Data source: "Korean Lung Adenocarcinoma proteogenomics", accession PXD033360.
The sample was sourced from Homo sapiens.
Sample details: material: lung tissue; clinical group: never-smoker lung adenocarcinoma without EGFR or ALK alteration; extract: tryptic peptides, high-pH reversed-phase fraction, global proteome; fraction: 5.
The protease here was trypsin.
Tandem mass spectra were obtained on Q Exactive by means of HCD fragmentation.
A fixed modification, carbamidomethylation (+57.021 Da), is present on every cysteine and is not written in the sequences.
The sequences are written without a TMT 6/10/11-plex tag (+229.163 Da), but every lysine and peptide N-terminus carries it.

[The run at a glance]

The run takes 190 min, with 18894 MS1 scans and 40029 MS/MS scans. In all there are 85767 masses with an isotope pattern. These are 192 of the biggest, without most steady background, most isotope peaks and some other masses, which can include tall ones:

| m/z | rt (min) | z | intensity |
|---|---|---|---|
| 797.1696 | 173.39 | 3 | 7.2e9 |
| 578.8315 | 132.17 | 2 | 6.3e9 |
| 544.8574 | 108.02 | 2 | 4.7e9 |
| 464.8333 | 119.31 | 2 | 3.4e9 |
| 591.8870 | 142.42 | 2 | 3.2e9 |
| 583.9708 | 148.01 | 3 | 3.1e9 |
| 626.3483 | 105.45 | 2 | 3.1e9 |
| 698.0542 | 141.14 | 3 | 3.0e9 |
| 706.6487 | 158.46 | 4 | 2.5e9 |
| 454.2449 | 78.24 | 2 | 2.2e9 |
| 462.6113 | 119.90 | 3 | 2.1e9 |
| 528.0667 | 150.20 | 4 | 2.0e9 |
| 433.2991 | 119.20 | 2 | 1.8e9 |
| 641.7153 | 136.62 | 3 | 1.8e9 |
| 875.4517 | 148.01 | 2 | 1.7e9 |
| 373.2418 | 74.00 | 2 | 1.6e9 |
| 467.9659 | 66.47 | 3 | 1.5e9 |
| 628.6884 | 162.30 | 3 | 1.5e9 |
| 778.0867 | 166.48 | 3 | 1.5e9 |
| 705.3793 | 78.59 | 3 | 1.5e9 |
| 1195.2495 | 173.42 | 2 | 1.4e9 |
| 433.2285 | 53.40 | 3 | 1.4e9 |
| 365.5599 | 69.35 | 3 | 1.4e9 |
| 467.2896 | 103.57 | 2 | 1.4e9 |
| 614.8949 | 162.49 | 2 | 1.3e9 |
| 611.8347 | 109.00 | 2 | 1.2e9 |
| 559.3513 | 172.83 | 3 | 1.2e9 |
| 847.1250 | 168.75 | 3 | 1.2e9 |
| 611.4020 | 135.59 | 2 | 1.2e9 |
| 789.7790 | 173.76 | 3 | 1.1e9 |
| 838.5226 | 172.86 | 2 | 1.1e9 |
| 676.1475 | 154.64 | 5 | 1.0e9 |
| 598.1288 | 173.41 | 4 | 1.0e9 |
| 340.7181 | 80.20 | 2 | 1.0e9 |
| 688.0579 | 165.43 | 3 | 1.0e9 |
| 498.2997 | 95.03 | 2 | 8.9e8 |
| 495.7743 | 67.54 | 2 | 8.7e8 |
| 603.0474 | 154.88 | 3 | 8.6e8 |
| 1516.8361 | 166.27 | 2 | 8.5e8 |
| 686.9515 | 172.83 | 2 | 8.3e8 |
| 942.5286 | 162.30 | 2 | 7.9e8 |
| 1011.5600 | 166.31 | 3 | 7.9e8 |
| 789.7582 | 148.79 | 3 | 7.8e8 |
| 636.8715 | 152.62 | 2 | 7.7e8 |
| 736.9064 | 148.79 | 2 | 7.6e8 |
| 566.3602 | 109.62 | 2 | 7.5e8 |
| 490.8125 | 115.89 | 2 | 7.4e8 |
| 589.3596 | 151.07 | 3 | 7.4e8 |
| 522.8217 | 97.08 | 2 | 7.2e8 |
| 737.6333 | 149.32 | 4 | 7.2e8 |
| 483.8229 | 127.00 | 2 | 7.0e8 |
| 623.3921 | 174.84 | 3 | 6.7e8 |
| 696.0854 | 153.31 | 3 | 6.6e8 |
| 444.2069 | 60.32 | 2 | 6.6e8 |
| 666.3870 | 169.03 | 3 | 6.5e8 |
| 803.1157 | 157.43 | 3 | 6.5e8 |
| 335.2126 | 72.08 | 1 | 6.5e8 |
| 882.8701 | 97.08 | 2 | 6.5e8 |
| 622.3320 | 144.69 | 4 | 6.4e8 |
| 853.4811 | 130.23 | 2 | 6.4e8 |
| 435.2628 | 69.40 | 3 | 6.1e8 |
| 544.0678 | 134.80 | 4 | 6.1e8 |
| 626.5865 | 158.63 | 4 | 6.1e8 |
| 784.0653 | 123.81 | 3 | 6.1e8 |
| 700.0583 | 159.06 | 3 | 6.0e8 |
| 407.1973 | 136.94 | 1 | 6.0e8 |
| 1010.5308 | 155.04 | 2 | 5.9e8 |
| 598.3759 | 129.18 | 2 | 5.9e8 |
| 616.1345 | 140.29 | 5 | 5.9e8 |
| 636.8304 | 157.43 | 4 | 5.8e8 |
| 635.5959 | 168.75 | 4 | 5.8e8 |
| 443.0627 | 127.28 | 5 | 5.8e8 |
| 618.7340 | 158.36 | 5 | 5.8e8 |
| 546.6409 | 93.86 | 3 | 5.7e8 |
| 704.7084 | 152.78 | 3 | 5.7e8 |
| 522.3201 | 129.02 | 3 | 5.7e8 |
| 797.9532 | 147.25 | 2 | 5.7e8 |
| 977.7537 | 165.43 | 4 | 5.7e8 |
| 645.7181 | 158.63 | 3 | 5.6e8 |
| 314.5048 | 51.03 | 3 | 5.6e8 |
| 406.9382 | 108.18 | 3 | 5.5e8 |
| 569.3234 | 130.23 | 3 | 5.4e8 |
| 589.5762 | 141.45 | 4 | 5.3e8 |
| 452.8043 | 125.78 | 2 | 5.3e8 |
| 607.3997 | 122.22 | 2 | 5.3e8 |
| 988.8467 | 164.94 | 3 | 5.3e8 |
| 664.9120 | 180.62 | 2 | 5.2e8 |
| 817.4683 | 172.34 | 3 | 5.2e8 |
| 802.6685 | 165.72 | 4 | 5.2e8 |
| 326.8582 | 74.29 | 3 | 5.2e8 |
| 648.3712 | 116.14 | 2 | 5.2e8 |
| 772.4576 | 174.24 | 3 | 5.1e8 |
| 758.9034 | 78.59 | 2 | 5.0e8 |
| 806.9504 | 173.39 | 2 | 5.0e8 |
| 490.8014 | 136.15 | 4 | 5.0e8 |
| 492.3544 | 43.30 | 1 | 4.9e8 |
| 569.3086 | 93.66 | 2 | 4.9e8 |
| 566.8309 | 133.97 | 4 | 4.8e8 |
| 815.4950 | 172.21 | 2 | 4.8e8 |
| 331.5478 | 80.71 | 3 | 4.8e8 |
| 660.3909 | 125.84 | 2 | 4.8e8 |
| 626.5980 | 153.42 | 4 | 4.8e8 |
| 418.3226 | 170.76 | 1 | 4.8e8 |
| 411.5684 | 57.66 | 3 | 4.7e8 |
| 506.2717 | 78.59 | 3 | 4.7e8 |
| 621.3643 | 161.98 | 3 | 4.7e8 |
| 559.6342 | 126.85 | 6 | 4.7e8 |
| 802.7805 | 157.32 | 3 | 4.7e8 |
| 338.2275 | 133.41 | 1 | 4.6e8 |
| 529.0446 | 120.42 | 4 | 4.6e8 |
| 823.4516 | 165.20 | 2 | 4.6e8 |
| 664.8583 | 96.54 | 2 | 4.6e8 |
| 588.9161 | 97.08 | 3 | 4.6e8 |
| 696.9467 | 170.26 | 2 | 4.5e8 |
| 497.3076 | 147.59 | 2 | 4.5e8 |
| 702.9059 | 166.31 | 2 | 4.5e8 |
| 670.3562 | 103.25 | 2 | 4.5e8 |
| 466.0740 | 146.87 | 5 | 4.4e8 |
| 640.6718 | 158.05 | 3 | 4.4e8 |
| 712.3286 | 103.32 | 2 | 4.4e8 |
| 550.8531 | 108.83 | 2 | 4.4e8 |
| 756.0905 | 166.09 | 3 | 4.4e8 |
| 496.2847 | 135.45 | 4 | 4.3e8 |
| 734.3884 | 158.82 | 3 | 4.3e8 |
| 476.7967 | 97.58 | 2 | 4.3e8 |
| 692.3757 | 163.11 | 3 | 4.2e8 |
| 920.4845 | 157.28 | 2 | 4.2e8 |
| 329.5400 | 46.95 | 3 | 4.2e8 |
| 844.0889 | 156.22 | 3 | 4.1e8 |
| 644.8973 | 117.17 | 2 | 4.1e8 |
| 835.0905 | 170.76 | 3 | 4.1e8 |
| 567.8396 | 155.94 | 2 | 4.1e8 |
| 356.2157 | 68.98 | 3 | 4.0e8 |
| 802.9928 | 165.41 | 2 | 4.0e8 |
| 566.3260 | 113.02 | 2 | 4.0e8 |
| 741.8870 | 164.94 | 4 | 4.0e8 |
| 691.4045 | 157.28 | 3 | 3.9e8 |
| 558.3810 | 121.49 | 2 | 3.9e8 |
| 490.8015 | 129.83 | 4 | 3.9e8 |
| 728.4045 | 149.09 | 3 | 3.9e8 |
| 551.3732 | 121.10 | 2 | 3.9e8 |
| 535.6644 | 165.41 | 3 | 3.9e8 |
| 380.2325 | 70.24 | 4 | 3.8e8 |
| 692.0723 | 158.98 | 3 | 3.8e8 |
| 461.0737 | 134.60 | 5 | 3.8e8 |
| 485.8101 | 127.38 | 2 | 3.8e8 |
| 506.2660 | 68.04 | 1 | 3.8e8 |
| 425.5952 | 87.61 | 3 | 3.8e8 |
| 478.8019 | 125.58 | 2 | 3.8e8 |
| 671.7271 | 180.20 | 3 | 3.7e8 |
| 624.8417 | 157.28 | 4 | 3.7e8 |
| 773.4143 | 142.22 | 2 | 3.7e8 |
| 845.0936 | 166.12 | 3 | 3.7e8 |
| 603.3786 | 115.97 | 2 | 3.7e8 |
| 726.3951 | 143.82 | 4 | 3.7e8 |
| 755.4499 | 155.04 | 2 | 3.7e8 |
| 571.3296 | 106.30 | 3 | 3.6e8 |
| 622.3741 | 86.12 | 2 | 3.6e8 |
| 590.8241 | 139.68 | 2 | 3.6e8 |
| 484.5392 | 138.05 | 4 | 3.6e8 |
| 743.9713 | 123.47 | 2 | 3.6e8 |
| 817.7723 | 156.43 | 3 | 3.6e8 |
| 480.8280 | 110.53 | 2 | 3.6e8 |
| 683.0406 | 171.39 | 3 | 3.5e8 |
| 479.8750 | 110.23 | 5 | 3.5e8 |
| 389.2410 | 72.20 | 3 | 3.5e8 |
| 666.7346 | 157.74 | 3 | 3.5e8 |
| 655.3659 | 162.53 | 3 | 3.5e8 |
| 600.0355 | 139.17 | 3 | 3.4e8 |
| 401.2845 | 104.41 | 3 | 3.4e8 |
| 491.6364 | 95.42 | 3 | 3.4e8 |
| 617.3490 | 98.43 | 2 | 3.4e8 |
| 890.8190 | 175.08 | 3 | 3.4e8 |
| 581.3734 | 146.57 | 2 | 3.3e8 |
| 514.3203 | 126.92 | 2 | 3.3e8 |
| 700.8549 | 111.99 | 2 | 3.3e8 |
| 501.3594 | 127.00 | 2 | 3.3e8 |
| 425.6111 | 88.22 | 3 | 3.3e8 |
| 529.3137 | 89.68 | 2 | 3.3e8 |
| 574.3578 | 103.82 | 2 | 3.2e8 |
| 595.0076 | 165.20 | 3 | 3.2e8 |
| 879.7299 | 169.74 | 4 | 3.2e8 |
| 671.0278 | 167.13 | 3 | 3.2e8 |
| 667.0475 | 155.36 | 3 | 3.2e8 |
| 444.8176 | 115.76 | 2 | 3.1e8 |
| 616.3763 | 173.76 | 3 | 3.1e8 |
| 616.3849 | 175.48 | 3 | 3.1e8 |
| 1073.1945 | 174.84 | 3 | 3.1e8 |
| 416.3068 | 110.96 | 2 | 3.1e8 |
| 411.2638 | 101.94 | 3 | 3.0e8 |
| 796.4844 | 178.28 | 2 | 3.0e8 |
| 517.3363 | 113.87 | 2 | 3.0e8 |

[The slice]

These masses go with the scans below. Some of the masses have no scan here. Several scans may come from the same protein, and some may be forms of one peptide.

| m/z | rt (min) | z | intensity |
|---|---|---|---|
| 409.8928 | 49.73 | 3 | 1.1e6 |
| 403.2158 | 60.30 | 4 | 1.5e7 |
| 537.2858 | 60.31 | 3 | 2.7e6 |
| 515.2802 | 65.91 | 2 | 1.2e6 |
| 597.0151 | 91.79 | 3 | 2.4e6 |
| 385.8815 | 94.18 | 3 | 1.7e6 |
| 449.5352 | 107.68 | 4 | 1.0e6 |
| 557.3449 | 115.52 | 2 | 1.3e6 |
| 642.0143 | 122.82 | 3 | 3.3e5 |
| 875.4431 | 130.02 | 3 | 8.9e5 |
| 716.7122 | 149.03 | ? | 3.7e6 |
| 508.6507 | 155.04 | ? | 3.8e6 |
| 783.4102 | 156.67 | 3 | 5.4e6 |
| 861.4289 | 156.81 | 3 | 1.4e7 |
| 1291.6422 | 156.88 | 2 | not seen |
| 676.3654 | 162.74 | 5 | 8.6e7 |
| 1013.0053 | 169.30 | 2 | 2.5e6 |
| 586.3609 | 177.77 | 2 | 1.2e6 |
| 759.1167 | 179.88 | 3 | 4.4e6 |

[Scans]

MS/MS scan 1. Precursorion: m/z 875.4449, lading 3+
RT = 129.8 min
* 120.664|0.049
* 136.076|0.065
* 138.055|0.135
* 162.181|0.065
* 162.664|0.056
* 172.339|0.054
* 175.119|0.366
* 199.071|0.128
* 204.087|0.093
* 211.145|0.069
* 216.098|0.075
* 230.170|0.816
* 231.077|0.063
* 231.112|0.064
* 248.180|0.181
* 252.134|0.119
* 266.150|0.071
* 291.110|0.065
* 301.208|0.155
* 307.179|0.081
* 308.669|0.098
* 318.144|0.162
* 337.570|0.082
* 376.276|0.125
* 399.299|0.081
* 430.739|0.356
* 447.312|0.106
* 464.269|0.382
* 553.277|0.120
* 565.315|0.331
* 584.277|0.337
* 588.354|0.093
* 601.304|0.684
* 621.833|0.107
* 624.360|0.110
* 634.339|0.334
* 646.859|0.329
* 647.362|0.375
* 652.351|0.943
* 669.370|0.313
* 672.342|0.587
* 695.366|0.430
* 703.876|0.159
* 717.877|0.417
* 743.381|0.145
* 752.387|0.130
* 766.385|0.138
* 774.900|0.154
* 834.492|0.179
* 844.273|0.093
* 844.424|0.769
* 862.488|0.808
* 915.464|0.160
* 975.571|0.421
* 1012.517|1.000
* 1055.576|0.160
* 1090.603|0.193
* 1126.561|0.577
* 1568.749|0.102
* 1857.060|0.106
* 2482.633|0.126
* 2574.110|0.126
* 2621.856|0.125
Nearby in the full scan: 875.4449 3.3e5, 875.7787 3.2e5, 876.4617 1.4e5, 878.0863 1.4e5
Suggested sequence: AYTSPLIDM(ox)FNNPATAAPNSQR [0.90]
Peaks accounted for:
- y(1) +R, 175.119
- y(5), 601.304
- y(6) +A, 672.342
- y(7) +A, 743.381
- y(8) +T, 844.424
- y(9) +A, 915.464
- y(10) +P, 1012.517
- y(11) +N, 1126.561
- b(1) +A, 301.208
- b(2) +Y, 464.269
- b(3) +T, 565.315
- b(4) +S, 652.351
- b(6) +PL, 862.488
- b(7) +I, 975.571
- b(8) +D, 1090.603
- y(5)-NH3, 584.277
- b(4)-H2O, 634.339
- a(4), 624.360
- a(6), 834.492
- internal PL, 211.145
- internal SQ, 216.098
- Imm-Y, 136.076
- whole tag, 230.170

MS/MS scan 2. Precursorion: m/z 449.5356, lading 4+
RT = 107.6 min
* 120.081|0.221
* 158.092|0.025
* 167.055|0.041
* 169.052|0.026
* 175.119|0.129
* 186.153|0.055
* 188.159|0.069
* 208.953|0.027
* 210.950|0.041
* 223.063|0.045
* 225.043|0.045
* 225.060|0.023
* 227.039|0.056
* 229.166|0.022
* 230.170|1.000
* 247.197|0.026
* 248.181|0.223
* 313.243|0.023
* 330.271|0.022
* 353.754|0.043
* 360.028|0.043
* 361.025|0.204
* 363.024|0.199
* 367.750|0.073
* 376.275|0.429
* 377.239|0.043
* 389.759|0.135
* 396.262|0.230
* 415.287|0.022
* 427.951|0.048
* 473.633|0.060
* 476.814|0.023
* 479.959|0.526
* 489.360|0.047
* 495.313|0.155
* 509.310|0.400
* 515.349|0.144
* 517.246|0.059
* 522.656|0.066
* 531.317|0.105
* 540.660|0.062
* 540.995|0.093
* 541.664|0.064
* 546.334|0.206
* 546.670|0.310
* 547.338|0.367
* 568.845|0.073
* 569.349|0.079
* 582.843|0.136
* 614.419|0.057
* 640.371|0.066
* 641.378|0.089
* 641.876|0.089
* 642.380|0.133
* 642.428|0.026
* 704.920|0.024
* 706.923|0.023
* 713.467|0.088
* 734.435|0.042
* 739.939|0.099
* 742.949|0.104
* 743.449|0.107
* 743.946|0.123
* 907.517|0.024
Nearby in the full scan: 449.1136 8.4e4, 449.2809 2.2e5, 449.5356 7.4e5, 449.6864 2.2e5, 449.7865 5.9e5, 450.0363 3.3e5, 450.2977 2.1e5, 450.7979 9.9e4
Suggested sequence: FKGPEFVRK [0.85]
Peaks accounted for:
- y(1) +K, 376.275
- y(4)^2 +FVR, 389.759
- y(7)^2 +GPE, 531.317
- y(8)^3 +K, 473.633
- b(1) +F, 377.239
- b(2)^2 +K, 367.750
- b(3)^2 +G, 396.262
- b(5)^2 +PE, 509.310
- b(6)^2 +F, 582.843
- y(2)-NH3, 515.349
- y(3)-NH3, 614.419
- internal KGPE, 641.378
- Imm-F, 120.081
- whole tag, 230.170

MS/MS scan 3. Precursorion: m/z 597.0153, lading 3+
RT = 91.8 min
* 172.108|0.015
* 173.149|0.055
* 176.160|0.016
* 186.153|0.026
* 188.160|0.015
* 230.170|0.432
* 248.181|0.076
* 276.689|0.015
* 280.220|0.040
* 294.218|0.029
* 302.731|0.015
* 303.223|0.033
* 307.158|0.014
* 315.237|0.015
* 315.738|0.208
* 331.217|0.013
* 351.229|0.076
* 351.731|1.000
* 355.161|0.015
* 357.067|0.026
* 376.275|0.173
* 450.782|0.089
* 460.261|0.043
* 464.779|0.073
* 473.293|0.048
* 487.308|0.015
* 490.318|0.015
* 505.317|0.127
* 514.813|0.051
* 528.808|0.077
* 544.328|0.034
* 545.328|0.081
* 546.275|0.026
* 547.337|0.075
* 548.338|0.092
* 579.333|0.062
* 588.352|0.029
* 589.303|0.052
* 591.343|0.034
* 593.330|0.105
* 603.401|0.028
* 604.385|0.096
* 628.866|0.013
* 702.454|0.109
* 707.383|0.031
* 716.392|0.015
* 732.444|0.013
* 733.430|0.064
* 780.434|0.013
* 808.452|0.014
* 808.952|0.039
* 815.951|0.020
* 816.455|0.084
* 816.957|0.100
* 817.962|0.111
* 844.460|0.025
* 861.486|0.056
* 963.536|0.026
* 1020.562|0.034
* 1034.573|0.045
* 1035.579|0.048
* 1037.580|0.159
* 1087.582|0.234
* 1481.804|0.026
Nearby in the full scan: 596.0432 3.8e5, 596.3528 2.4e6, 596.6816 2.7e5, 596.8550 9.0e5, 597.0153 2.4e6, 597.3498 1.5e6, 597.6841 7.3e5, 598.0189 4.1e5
Suggested sequence: KDPEQEVEK [0.99]
Peaks accounted for:
- y(1) +K, 376.275
- y(2) +E, 505.317
- y(3) +V, 604.385
- y(4) +E, 733.430
- y(5) +Q, 861.486
- y(7) +PE, 1087.582
- b(1)^2 +K, 294.218
- b(2) +D, 702.454
- b(2)^2, 351.731
- b(4)^2 +PE, 464.779
- b(5)^2 +Q, 528.808
- b(6)^2 +E, 593.330
- b(8)^2 +VE, 707.383
- y(2)-H2O, 487.308
- y(5)-NH3, 844.460
- prec-NH3^3, 591.343
- internal PEQ, 355.161
- whole tag, 230.170

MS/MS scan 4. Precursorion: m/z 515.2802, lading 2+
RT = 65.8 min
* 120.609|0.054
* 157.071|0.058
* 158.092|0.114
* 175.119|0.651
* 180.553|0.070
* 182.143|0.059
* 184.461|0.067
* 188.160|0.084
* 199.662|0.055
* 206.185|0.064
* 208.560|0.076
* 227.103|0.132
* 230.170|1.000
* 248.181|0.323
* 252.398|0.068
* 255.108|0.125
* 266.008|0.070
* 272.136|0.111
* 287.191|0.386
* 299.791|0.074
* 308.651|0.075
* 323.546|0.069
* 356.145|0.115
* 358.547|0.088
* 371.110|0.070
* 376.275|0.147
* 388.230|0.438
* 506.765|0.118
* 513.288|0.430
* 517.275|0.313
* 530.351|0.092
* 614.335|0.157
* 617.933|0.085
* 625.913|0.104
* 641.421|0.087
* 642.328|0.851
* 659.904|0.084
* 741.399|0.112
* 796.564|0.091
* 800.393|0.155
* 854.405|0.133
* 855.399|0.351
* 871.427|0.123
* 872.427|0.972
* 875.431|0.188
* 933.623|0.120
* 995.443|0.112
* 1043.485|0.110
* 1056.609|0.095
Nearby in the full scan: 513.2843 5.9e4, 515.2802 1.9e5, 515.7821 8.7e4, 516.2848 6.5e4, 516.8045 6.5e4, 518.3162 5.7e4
Suggested sequence: GPEEVNR [0.90]
Peaks accounted for:
- y(1) +R, 175.119
- y(3) +VN, 388.230
- y(4) +E, 517.275
- b(1) +G, 287.191
- b(3) +PE, 513.288
- b(4) +E, 642.328
- b(5) +V, 741.399
- y(1)-NH3, 158.092
- y(2)-NH3, 272.136
- a(4), 614.335
- prec-NH3^2, 506.765
- internal PEE, 356.145
- whole tag, 230.170

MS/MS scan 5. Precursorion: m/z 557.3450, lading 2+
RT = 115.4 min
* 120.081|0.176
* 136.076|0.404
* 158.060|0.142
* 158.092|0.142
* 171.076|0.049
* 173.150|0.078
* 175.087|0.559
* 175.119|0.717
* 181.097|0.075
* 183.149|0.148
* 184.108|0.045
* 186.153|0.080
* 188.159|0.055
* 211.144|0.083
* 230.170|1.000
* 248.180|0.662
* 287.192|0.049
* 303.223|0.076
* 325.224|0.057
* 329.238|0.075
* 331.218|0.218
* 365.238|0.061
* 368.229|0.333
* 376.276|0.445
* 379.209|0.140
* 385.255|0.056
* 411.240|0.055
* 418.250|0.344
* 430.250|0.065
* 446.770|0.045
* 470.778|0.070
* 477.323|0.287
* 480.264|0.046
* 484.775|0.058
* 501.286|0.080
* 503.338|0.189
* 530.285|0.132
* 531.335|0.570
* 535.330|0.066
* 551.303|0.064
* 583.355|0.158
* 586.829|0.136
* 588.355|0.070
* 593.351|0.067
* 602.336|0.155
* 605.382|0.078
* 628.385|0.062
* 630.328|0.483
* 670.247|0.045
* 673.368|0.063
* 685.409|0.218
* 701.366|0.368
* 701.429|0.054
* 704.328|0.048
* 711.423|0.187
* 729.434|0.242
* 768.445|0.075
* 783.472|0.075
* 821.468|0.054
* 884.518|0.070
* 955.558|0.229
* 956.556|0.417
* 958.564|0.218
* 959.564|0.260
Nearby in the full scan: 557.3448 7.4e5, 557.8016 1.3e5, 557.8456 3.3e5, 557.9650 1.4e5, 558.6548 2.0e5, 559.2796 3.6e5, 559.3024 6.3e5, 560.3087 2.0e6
Suggested sequence: TSLPTPLR [0.95]
Peaks accounted for:
- y(1) +R, 175.119
- y(3) +PL, 385.255
- y(5) +PT, 583.355
- y(7) +SL, 783.472
- b(1) +T, 331.218
- b(2) +S, 418.250
- b(3) +L, 531.335
- b(4) +P, 628.385
- b(5) +T, 729.434
- y(1)-NH3, 158.092
- y(3)-NH3, 368.229
- b(5)-H2O, 711.423
- a(1), 303.223
- a(3), 503.338
- whole tag, 230.170

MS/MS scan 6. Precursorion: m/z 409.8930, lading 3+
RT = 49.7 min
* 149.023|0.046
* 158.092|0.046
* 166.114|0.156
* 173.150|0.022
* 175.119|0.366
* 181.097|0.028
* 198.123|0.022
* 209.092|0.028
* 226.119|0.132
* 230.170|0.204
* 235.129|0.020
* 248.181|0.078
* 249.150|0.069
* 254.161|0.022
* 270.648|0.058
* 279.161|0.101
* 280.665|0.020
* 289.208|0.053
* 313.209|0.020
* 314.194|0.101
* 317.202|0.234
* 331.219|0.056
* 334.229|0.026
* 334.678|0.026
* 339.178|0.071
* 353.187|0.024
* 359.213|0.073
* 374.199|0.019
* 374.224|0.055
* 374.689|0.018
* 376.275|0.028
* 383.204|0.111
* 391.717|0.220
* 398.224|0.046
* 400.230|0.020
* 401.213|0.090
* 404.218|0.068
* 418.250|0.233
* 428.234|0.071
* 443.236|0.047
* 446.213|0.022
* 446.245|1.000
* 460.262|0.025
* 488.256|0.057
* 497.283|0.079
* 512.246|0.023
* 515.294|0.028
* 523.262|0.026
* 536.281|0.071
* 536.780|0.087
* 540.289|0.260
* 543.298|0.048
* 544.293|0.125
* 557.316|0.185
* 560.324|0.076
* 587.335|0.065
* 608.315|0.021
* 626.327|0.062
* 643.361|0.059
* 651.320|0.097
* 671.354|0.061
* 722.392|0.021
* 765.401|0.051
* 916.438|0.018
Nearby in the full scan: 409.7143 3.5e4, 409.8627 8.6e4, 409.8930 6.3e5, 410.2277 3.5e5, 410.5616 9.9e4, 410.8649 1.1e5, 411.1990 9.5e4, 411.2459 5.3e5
Suggested sequence: SEPQPERR [0.99]
Peaks accounted for:
- y(1) +R, 175.119
- y(2) +R, 331.219
- y(2)^2, 166.114
- y(3) +E, 460.262
- y(4) +P, 557.316
- y(4)^2, 279.161
- y(6)^2 +PQ, 391.717
- b(1) +S, 317.202
- b(2) +E, 446.245
- b(3) +P, 543.298
- b(4) +Q, 671.354
- y(1)-NH3, 158.092
- y(2)-H2O, 313.209
- y(2)-NH3, 314.194
- y(3)-NH3, 443.236
- y(4)-NH3, 540.289
- y(4)-NH3^2, 270.648
- y(5)-NH3^2, 334.678
- y(6)-NH3, 765.401
- y(6)-NH3^2, 383.204
- b(2)-H2O, 428.234
- a(1), 289.208
- a(2), 418.250
- a(4), 643.361
- prec-NH3^3, 404.218
- internal PQ-CO, 198.123
- internal PQ, 226.119
- internal PQPER, 608.315
- whole tag, 230.170

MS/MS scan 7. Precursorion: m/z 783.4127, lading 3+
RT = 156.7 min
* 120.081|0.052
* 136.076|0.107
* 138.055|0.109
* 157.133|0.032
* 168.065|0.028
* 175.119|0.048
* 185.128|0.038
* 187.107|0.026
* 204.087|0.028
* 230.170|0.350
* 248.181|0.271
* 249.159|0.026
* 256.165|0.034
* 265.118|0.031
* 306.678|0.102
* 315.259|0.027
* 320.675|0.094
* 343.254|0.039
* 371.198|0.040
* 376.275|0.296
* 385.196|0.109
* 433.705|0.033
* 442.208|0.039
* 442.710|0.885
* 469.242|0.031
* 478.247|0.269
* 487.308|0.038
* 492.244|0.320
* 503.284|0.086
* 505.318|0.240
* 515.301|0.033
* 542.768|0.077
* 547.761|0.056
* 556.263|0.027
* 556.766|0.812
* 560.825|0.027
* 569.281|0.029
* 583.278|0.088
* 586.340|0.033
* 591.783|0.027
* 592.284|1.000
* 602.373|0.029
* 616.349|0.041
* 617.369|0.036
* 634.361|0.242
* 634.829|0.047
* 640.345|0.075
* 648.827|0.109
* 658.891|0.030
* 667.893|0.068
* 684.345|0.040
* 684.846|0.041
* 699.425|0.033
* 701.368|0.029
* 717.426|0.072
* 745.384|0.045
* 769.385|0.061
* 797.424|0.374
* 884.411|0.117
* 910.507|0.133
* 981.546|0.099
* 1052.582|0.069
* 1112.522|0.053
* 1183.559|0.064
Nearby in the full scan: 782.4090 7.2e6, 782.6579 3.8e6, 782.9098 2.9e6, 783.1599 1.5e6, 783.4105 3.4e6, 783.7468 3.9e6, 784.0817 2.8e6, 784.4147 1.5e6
Suggested sequence: LCHEDVEALAAIYEEK [0.99]
Peaks accounted for:
- y(1) +K, 376.275
- y(2) +E, 505.318
- y(3) +E, 634.361
- y(4) +Y, 797.424
- y(5) +I, 910.507
- y(6) +A, 981.546
- y(7) +A, 1052.582
- b(1) +L, 343.254
- b(2) +C, 503.284
- b(3) +H, 640.345
- b(3)^2, 320.675
- b(4) +E, 769.385
- b(4)^2, 385.196
- b(5) +D, 884.411
- b(5)^2, 442.710
- b(6)^2 +V, 492.244
- b(7) +E, 1112.522
- b(7)^2, 556.766
- b(8) +A, 1183.559
- b(8)^2, 592.284
- b(9)^2 +L, 648.827
- b(10)^2 +A, 684.345
- y(2)-H2O, 487.308
- y(3)-H2O, 616.349
- b(5)-H2O^2, 433.705
- b(7)-H2O^2, 547.761
- b(8)-H2O^2, 583.278
- a(1), 315.259
- internal AL-CO, 157.133
- internal AL, 185.128
- internal ALA, 256.165
- Imm-Y, 136.076
- whole tag, 230.170
- b(10)^2 isotope, 684.846

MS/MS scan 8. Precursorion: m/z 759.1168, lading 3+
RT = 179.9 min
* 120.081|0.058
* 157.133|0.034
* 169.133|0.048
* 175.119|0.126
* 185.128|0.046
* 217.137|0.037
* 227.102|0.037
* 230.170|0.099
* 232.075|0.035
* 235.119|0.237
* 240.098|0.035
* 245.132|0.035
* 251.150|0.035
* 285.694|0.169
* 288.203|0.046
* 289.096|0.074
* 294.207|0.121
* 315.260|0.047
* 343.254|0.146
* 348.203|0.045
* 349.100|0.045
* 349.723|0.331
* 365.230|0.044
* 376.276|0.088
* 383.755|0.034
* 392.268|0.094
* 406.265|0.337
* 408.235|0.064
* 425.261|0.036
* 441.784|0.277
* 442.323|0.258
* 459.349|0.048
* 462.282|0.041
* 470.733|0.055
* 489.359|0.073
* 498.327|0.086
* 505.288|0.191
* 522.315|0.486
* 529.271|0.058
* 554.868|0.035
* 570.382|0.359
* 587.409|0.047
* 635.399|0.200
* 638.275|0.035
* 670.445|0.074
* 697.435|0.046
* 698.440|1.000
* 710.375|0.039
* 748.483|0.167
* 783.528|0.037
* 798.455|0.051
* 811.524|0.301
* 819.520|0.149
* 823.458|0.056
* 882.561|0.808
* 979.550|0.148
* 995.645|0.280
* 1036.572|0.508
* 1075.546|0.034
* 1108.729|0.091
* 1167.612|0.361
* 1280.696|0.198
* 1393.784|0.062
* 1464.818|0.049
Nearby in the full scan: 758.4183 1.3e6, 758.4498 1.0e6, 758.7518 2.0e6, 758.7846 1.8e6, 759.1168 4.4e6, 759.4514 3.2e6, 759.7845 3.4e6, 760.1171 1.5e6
Suggested sequence: IVQQIAILMGCAILPHLR [0.99]
Peaks accounted for:
- y(1) +R, 175.119
- y(2) +L, 288.203
- y(3) +H, 425.261
- y(4) +P, 522.315
- y(5) +L, 635.399
- y(6) +I, 748.483
- y(7) +A, 819.520
- y(8) +C, 979.550
- y(9) +G, 1036.572
- y(10) +M, 1167.612
- y(11) +L, 1280.696
- y(12) +I, 1393.784
- y(13) +A, 1464.818
- b(1) +I, 343.254
- b(2) +V, 442.323
- b(3) +Q, 570.382
- b(4) +Q, 698.440
- b(5) +I, 811.524
- b(6) +A, 882.561
- b(7) +I, 995.645
- b(8) +L, 1108.729
- y(3)-NH3, 408.235
- y(4)-NH3, 505.288
- a(1), 315.260
- a(4), 670.445
- a(5), 783.528
- internal IA-CO, 157.133
- internal IA, 185.128
- internal LM-CO, 217.137
- internal CA, 232.075
- internal PH, 235.119
- internal LM, 245.132
- internal HL, 251.150
- internal GCA, 289.096
- internal LPH, 348.203
- internal MGC, 349.100
- whole tag, 230.170

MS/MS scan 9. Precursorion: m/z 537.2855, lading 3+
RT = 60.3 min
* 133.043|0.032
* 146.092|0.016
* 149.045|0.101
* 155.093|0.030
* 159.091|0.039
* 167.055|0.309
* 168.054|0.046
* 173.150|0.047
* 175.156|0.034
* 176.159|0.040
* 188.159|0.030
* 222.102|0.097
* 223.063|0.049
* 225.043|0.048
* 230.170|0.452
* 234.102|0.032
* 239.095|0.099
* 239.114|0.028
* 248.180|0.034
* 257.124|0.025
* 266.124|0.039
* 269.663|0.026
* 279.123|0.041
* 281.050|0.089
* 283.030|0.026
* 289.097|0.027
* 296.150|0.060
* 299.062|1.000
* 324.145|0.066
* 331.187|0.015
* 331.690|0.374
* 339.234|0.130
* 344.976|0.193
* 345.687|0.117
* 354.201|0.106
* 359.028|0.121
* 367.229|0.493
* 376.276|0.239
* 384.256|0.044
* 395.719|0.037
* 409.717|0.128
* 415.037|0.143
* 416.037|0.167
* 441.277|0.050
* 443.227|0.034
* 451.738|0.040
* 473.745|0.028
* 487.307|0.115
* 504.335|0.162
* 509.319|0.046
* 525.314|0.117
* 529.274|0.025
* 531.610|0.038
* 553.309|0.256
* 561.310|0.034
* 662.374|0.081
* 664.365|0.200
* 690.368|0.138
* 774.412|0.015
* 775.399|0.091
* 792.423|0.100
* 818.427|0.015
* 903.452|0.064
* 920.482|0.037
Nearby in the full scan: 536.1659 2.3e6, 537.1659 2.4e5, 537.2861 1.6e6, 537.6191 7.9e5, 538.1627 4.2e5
Suggested sequence: HWHQQCQK [0.99]
Peaks accounted for:
- y(1) +K, 376.276
- y(2) +Q, 504.335
- y(3) +C, 664.365
- y(4) +Q, 792.423
- y(5) +Q, 920.482
- y(6)^2 +H, 529.274
- b(1) +H, 367.229
- b(2) +W, 553.309
- b(3) +H, 690.368
- b(3)^2, 345.687
- b(4) +Q, 818.427
- b(4)^2, 409.717
- b(5)^2 +Q, 473.745
- y(2)-NH3, 487.307
- y(4)-H2O, 774.412
- y(4)-NH3, 775.399
- y(5)-NH3, 903.452
- a(1), 339.234
- a(2), 525.314
- a(3), 662.374
- prec-NH3^3, 531.610
- Imm-C(cam), 133.043
- Imm-W, 159.091
- whole tag, 230.170

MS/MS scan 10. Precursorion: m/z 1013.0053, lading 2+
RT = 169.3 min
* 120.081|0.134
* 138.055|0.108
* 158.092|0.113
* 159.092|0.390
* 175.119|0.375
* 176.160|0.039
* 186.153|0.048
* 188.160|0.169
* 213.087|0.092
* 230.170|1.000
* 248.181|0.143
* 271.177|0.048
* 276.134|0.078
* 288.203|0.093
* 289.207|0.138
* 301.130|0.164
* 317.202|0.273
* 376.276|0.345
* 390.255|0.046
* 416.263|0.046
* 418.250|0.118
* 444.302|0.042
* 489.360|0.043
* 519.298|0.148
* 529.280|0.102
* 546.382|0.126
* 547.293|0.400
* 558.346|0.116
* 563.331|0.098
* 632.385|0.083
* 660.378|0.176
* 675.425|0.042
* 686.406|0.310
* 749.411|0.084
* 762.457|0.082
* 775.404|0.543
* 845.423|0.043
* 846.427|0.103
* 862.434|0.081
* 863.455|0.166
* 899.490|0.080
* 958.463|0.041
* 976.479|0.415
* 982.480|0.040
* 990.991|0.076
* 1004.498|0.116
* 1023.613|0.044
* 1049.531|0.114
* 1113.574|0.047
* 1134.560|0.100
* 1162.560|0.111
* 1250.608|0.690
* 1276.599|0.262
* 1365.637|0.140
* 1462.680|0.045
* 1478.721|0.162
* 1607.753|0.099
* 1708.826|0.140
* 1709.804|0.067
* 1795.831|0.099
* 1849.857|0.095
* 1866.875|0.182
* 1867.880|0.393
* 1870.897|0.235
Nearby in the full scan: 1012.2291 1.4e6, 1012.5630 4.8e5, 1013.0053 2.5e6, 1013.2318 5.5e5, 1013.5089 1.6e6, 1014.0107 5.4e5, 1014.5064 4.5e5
Suggested sequence: STELDSNWNWFQLR [0.99]
Peaks accounted for:
- y(1) +R, 175.119
- y(2) +L, 288.203
- y(3) +Q, 416.263
- y(4) +F, 563.331
- y(5) +W, 749.411
- y(6) +N, 863.455
- y(7) +W, 1049.531
- y(9) +SN, 1250.608
- y(10) +D, 1365.637
- y(11) +L, 1478.721
- y(12) +E, 1607.753
- b(1) +S, 317.202
- b(2) +T, 418.250
- b(3) +E, 547.293
- b(4) +L, 660.378
- b(5) +D, 775.404
- b(6) +S, 862.434
- b(7) +N, 976.479
- b(8) +W, 1162.560
- b(9) +N, 1276.599
- b(10) +W, 1462.680
- y(1)-NH3, 158.092
- y(2)-NH3, 271.177
- y(6)-NH3, 846.427
- b(3)-H2O, 529.280
- b(7)-H2O, 958.463
- a(1), 289.207
- a(2), 390.255
- a(3), 519.298
- a(4), 632.385
- a(8), 1134.560
- prec-NH3^2, 1004.498
- internal FQ, 276.134
- internal NW, 301.130
- Imm-F, 120.081
- Imm-W, 159.092
- whole tag, 230.170

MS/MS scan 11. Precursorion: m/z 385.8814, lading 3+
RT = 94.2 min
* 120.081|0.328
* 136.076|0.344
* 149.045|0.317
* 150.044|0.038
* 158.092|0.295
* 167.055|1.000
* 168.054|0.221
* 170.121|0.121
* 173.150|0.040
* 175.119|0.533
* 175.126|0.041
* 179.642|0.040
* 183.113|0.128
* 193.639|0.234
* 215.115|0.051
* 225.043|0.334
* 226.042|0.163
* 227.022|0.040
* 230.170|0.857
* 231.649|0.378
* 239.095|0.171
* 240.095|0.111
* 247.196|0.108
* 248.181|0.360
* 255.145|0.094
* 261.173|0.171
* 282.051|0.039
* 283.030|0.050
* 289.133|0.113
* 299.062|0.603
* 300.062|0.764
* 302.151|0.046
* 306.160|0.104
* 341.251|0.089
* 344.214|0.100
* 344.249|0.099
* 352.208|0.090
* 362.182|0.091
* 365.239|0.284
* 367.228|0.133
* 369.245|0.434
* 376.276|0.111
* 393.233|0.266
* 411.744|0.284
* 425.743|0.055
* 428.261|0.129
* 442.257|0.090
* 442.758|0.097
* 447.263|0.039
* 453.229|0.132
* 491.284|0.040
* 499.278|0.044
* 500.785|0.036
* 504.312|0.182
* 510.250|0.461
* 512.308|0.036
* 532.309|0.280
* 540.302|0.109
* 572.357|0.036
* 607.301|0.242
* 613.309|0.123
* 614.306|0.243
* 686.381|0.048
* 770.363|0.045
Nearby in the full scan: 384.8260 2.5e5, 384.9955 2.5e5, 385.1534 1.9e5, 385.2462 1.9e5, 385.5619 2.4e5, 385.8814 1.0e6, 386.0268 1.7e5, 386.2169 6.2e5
Suggested sequence: RYPGFMR [0.99]
Peaks accounted for:
- y(1) +R, 175.119
- y(2) +M, 306.160
- y(3) +F, 453.229
- y(4) +G, 510.250
- y(5) +P, 607.301
- y(6) +Y, 770.363
- b(1)^2 +R, 193.639
- b(4)^2 +YPG, 352.208
- b(5)^2 +F, 425.743
- y(1)-NH3, 158.092
- y(2)-NH3, 289.133
- b(2)-NH3, 532.309
- b(4)-NH3, 686.381
- internal PGF, 302.151
- Imm-F, 120.081
- Imm-Y, 136.076
- whole tag, 230.170

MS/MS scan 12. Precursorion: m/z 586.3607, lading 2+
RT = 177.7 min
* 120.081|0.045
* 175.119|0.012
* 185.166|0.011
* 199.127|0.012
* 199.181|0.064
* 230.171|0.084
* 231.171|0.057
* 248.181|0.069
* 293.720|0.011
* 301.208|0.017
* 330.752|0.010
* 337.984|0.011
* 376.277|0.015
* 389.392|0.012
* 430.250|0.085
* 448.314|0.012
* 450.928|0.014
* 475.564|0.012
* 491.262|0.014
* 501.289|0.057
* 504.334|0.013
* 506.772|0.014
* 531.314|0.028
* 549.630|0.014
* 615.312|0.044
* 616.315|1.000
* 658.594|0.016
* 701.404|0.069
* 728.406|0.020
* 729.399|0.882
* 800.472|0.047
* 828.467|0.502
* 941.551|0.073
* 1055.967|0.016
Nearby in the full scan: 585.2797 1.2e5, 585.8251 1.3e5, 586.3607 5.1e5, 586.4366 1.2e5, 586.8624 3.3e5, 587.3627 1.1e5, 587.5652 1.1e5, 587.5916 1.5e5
Suggested sequence: AEADIVLLV [0.99]
Peaks accounted for:
- y(2) +LV, 231.171
- b(1) +A, 301.208
- b(2) +E, 430.250
- b(3) +A, 501.289
- b(4) +D, 616.315
- b(5) +I, 729.399
- b(6) +V, 828.467
- b(7) +L, 941.551
- a(5), 701.404
- a(6), 800.472
- whole tag, 230.171

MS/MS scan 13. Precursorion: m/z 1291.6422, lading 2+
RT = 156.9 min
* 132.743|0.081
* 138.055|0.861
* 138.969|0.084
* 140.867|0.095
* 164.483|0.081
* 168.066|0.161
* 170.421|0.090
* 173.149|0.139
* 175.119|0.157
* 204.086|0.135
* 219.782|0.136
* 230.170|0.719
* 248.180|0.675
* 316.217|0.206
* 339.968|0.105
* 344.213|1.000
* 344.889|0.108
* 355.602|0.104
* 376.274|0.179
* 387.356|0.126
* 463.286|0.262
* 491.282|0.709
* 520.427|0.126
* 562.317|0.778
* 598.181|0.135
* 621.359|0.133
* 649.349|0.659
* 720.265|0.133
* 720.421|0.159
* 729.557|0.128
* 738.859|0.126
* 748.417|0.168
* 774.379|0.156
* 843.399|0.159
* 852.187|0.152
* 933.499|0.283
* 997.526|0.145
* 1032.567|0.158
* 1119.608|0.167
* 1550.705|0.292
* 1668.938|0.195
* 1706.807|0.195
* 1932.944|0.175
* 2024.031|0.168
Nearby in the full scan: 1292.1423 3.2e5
Suggested sequence: NFASVQGVSLESGSFPSYSAYR [0.99]
Peaks accounted for:
- y(1) +R, 175.119
- y(7), 843.399
- y(14), 1550.705
- y(16) +GV, 1706.807
- b(1) +N, 344.213
- b(2) +F, 491.282
- b(3) +A, 562.317
- b(4) +S, 649.349
- b(5) +V, 748.417
- b(7) +QG, 933.499
- b(8) +V, 1032.567
- b(9) +S, 1119.608
- a(1), 316.217
- a(2), 463.286
- a(4), 621.359
- a(5), 720.421
- whole tag, 230.170

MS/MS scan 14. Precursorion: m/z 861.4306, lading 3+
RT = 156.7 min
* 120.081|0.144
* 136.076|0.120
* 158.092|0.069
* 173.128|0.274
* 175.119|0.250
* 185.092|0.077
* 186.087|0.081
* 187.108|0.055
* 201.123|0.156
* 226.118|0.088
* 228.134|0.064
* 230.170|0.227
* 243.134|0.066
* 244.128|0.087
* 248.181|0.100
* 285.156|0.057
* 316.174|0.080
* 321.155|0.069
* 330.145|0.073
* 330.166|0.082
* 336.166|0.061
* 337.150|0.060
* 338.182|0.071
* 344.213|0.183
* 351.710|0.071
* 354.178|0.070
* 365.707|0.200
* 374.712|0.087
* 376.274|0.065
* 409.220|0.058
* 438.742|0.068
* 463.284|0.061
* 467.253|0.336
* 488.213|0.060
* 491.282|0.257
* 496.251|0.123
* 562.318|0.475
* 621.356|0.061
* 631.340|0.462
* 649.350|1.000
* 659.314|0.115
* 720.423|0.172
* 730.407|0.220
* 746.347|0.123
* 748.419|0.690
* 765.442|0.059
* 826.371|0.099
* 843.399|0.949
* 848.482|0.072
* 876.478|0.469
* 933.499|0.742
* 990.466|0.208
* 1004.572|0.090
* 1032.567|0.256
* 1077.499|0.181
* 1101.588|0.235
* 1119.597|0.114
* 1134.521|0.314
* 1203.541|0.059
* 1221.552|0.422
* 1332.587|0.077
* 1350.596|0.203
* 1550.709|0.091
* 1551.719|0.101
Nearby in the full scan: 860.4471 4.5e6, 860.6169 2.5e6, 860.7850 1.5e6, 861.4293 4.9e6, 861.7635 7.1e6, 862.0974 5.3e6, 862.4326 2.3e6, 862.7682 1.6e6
The same neutral mass as scan 13, in a different charge state and at about the same time. Recurring here: that scan's b(4), b(5), b(7), b(8), b(9), y(1), y(7) and y(14).
Suggested sequence: NFASVQGVSLESGSFPSYSAYR [0.99]
Peaks accounted for:
- y(1) +R, 175.119
- y(2) +Y, 338.182
- y(3) +A, 409.220
- y(4) +S, 496.251
- y(5) +Y, 659.314
- y(6) +S, 746.347
- y(7) +P, 843.399
- y(8) +F, 990.466
- y(9) +S, 1077.499
- y(10) +G, 1134.521
- y(11) +S, 1221.552
- y(12) +E, 1350.596
- y(14) +SL, 1550.709
- b(1) +N, 344.213
- b(2) +F, 491.282
- b(3) +A, 562.318
- b(4) +S, 649.350
- b(5) +V, 748.419
- b(6) +Q, 876.478
- b(7) +G, 933.499
- b(8) +V, 1032.567
- b(9) +S, 1119.597
- y(1)-NH3, 158.092
- y(2)-NH3, 321.155
- y(7)-NH3, 826.371
- y(11)-H2O, 1203.541
- y(12)-H2O, 1332.587
- b(4)-H2O, 631.340
- b(5)-H2O, 730.407
- b(9)-H2O, 1101.588
- a(2), 463.284
- a(4), 621.356
- a(5), 720.423
- a(6), 848.482
- a(8), 1004.572
- internal SL-CO, 173.128
- internal PS, 185.092
- internal QG, 186.087
- internal SV, 187.108
- internal SL, 201.123
- internal GVS-H2O, 226.118
- internal VQ, 228.134
- internal LE, 243.134
- internal GVS, 244.128
- internal VQG, 285.156
- internal SLE, 330.166
- Imm-F, 120.081
- Imm-Y, 136.076
- whole tag, 230.170
- y(14) isotope, 1551.719

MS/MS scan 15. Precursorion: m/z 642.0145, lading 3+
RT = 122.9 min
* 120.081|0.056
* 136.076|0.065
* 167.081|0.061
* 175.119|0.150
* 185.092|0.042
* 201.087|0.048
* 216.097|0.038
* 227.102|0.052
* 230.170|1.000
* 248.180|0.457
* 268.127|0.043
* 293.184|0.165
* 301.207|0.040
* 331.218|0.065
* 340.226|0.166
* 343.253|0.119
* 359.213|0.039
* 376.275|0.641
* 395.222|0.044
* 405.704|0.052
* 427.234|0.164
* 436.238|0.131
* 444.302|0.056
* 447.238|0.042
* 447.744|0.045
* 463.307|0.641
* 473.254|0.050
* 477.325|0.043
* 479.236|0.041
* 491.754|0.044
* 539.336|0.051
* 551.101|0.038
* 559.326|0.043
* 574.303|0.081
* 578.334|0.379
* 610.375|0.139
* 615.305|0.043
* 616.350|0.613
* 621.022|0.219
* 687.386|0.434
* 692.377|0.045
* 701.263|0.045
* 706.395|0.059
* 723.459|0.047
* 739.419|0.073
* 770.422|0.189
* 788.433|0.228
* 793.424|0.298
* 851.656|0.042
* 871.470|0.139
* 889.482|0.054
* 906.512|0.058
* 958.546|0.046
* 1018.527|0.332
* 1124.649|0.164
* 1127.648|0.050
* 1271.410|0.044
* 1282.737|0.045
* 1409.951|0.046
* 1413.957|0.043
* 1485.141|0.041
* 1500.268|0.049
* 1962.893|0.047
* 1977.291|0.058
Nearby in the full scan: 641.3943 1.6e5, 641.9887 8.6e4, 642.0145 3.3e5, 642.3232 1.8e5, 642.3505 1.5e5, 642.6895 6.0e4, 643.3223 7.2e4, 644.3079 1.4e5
Suggested sequence: LTGDATTELSQDSK [0.99]
Peaks accounted for:
- y(1) +K, 376.275
- y(2) +S, 463.307
- y(3) +D, 578.334
- y(4) +Q, 706.395
- y(5) +S, 793.424
- y(6) +L, 906.512
- b(1) +L, 343.253
- b(2) +T, 444.302
- b(4) +GD, 616.350
- b(5) +A, 687.386
- b(6) +T, 788.433
- b(7) +T, 889.482
- b(8) +E, 1018.527
- b(6)-H2O, 770.422
- b(7)-H2O, 871.470
- internal SQ, 216.097
- whole tag, 230.170

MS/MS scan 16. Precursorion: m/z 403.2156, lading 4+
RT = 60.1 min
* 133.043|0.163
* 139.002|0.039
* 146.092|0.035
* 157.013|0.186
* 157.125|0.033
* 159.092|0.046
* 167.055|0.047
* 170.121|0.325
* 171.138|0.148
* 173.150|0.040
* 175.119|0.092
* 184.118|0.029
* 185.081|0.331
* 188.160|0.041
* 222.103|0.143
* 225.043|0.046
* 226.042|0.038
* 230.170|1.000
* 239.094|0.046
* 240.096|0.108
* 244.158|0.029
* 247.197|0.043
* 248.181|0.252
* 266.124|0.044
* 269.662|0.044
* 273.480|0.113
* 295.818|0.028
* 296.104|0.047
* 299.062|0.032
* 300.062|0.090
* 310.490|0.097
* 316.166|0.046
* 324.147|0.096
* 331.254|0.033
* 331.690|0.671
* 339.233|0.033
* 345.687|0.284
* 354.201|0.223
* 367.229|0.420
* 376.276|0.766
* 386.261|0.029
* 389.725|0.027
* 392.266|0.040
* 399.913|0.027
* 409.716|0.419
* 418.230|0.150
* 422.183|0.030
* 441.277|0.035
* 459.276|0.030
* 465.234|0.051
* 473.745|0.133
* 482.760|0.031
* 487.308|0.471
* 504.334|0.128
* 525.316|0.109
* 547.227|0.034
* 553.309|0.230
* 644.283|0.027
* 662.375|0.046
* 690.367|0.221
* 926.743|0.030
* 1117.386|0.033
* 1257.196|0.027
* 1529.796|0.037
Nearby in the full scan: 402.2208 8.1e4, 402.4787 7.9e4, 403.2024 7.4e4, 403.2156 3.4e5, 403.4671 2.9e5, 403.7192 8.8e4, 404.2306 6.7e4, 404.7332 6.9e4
The same neutral mass as scan 9, in a different charge state and at about the same time. Recurring here: scan 9's b(1), b(2), b(3), b(3)^2, b(4)^2, b(5)^2, y(1) and y(2).
Suggested sequence: HWHQQCQK [0.99]
Peaks accounted for:
- y(1) +K, 376.276
- y(2) +Q, 504.334
- b(1) +H, 367.229
- b(1)^2, 184.118
- b(2) +W, 553.309
- b(3) +H, 690.367
- b(3)^2, 345.687
- b(4)^2 +Q, 409.716
- b(4)^3, 273.480
- b(5)^2 +Q, 473.745
- b(5)^3, 316.166
- y(2)-NH3, 487.308
- y(2)-NH3^2, 244.158
- b(5)-NH3^2, 465.234
- a(1), 339.233
- a(2), 525.316
- a(3), 662.375
- internal HQ, 266.124
- internal WH, 324.147
- Imm-C(cam), 133.043
- Imm-W, 159.092
- whole tag, 230.170

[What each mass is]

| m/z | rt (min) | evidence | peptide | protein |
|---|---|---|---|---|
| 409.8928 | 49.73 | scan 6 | SEPQPERR | SRRT |
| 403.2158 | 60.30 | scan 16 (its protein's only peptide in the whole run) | HWHQQCQK | OAS2 (rests on one peptide) |
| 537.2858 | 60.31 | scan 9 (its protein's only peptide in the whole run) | HWHQQCQK | OAS2 (rests on one peptide) |
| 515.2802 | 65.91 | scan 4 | GPEEVNR | BAIAP2L1 |
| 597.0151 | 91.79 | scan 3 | KDPEQEVEK | SRRT |
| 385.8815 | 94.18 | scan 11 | RYPGFMR | SRRT |
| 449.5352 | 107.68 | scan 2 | FKGPEFVRK | SRRT |
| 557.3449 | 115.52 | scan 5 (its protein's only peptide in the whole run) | TSLPTPLR | NUDT18 (rests on one peptide) |
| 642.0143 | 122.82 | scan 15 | LTGDATTELSQDSK | COL12A1 |
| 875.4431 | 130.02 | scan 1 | AYTSPLIDM(ox)FNNPATAAPNSQR | BAIAP2L1 |
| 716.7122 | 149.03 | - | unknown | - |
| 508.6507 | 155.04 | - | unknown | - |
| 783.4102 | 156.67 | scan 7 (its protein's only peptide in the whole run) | LCHEDVEALAAIYEEK | DAPK3 (rests on one peptide) |
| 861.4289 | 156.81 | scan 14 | NFASVQGVSLESGSFPSYSAYR | COL12A1 |
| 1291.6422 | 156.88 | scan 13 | NFASVQGVSLESGSFPSYSAYR | COL12A1 |
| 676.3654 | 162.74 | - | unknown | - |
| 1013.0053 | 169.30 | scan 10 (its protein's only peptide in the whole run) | STELDSNWNWFQLR | ARFGAP2 (rests on one peptide) |
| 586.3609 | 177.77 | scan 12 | AEADIVLLV | COL12A1 |
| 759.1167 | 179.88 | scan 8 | IVQQIAILMGCAILPHLR | SF3B1 |

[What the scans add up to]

- Scans 1 and 4: 2 peptides of BAR/IMD domain-containing adapter protein 2-like 1 (BAIAP2L1, Q9UHR4). These scans cover residues 4-10 and 292-313 of its 511 residues.
- Scans 2, 3, 6 and 11: 4 peptides of Serrate RNA effector molecule homolog (SRRT, Q9BXP5). These scans cover residues 443-449, 453-460, 691-699 and 722-730 of its 876 residues.
- Scans 12, 13, 14 and 15: 3 peptides of Collagen alpha-1(XII) chain (COL12A1, Q99715). These scans cover residues 987-1000, 1196-1204 and 2533-2554 of its 3063 residues.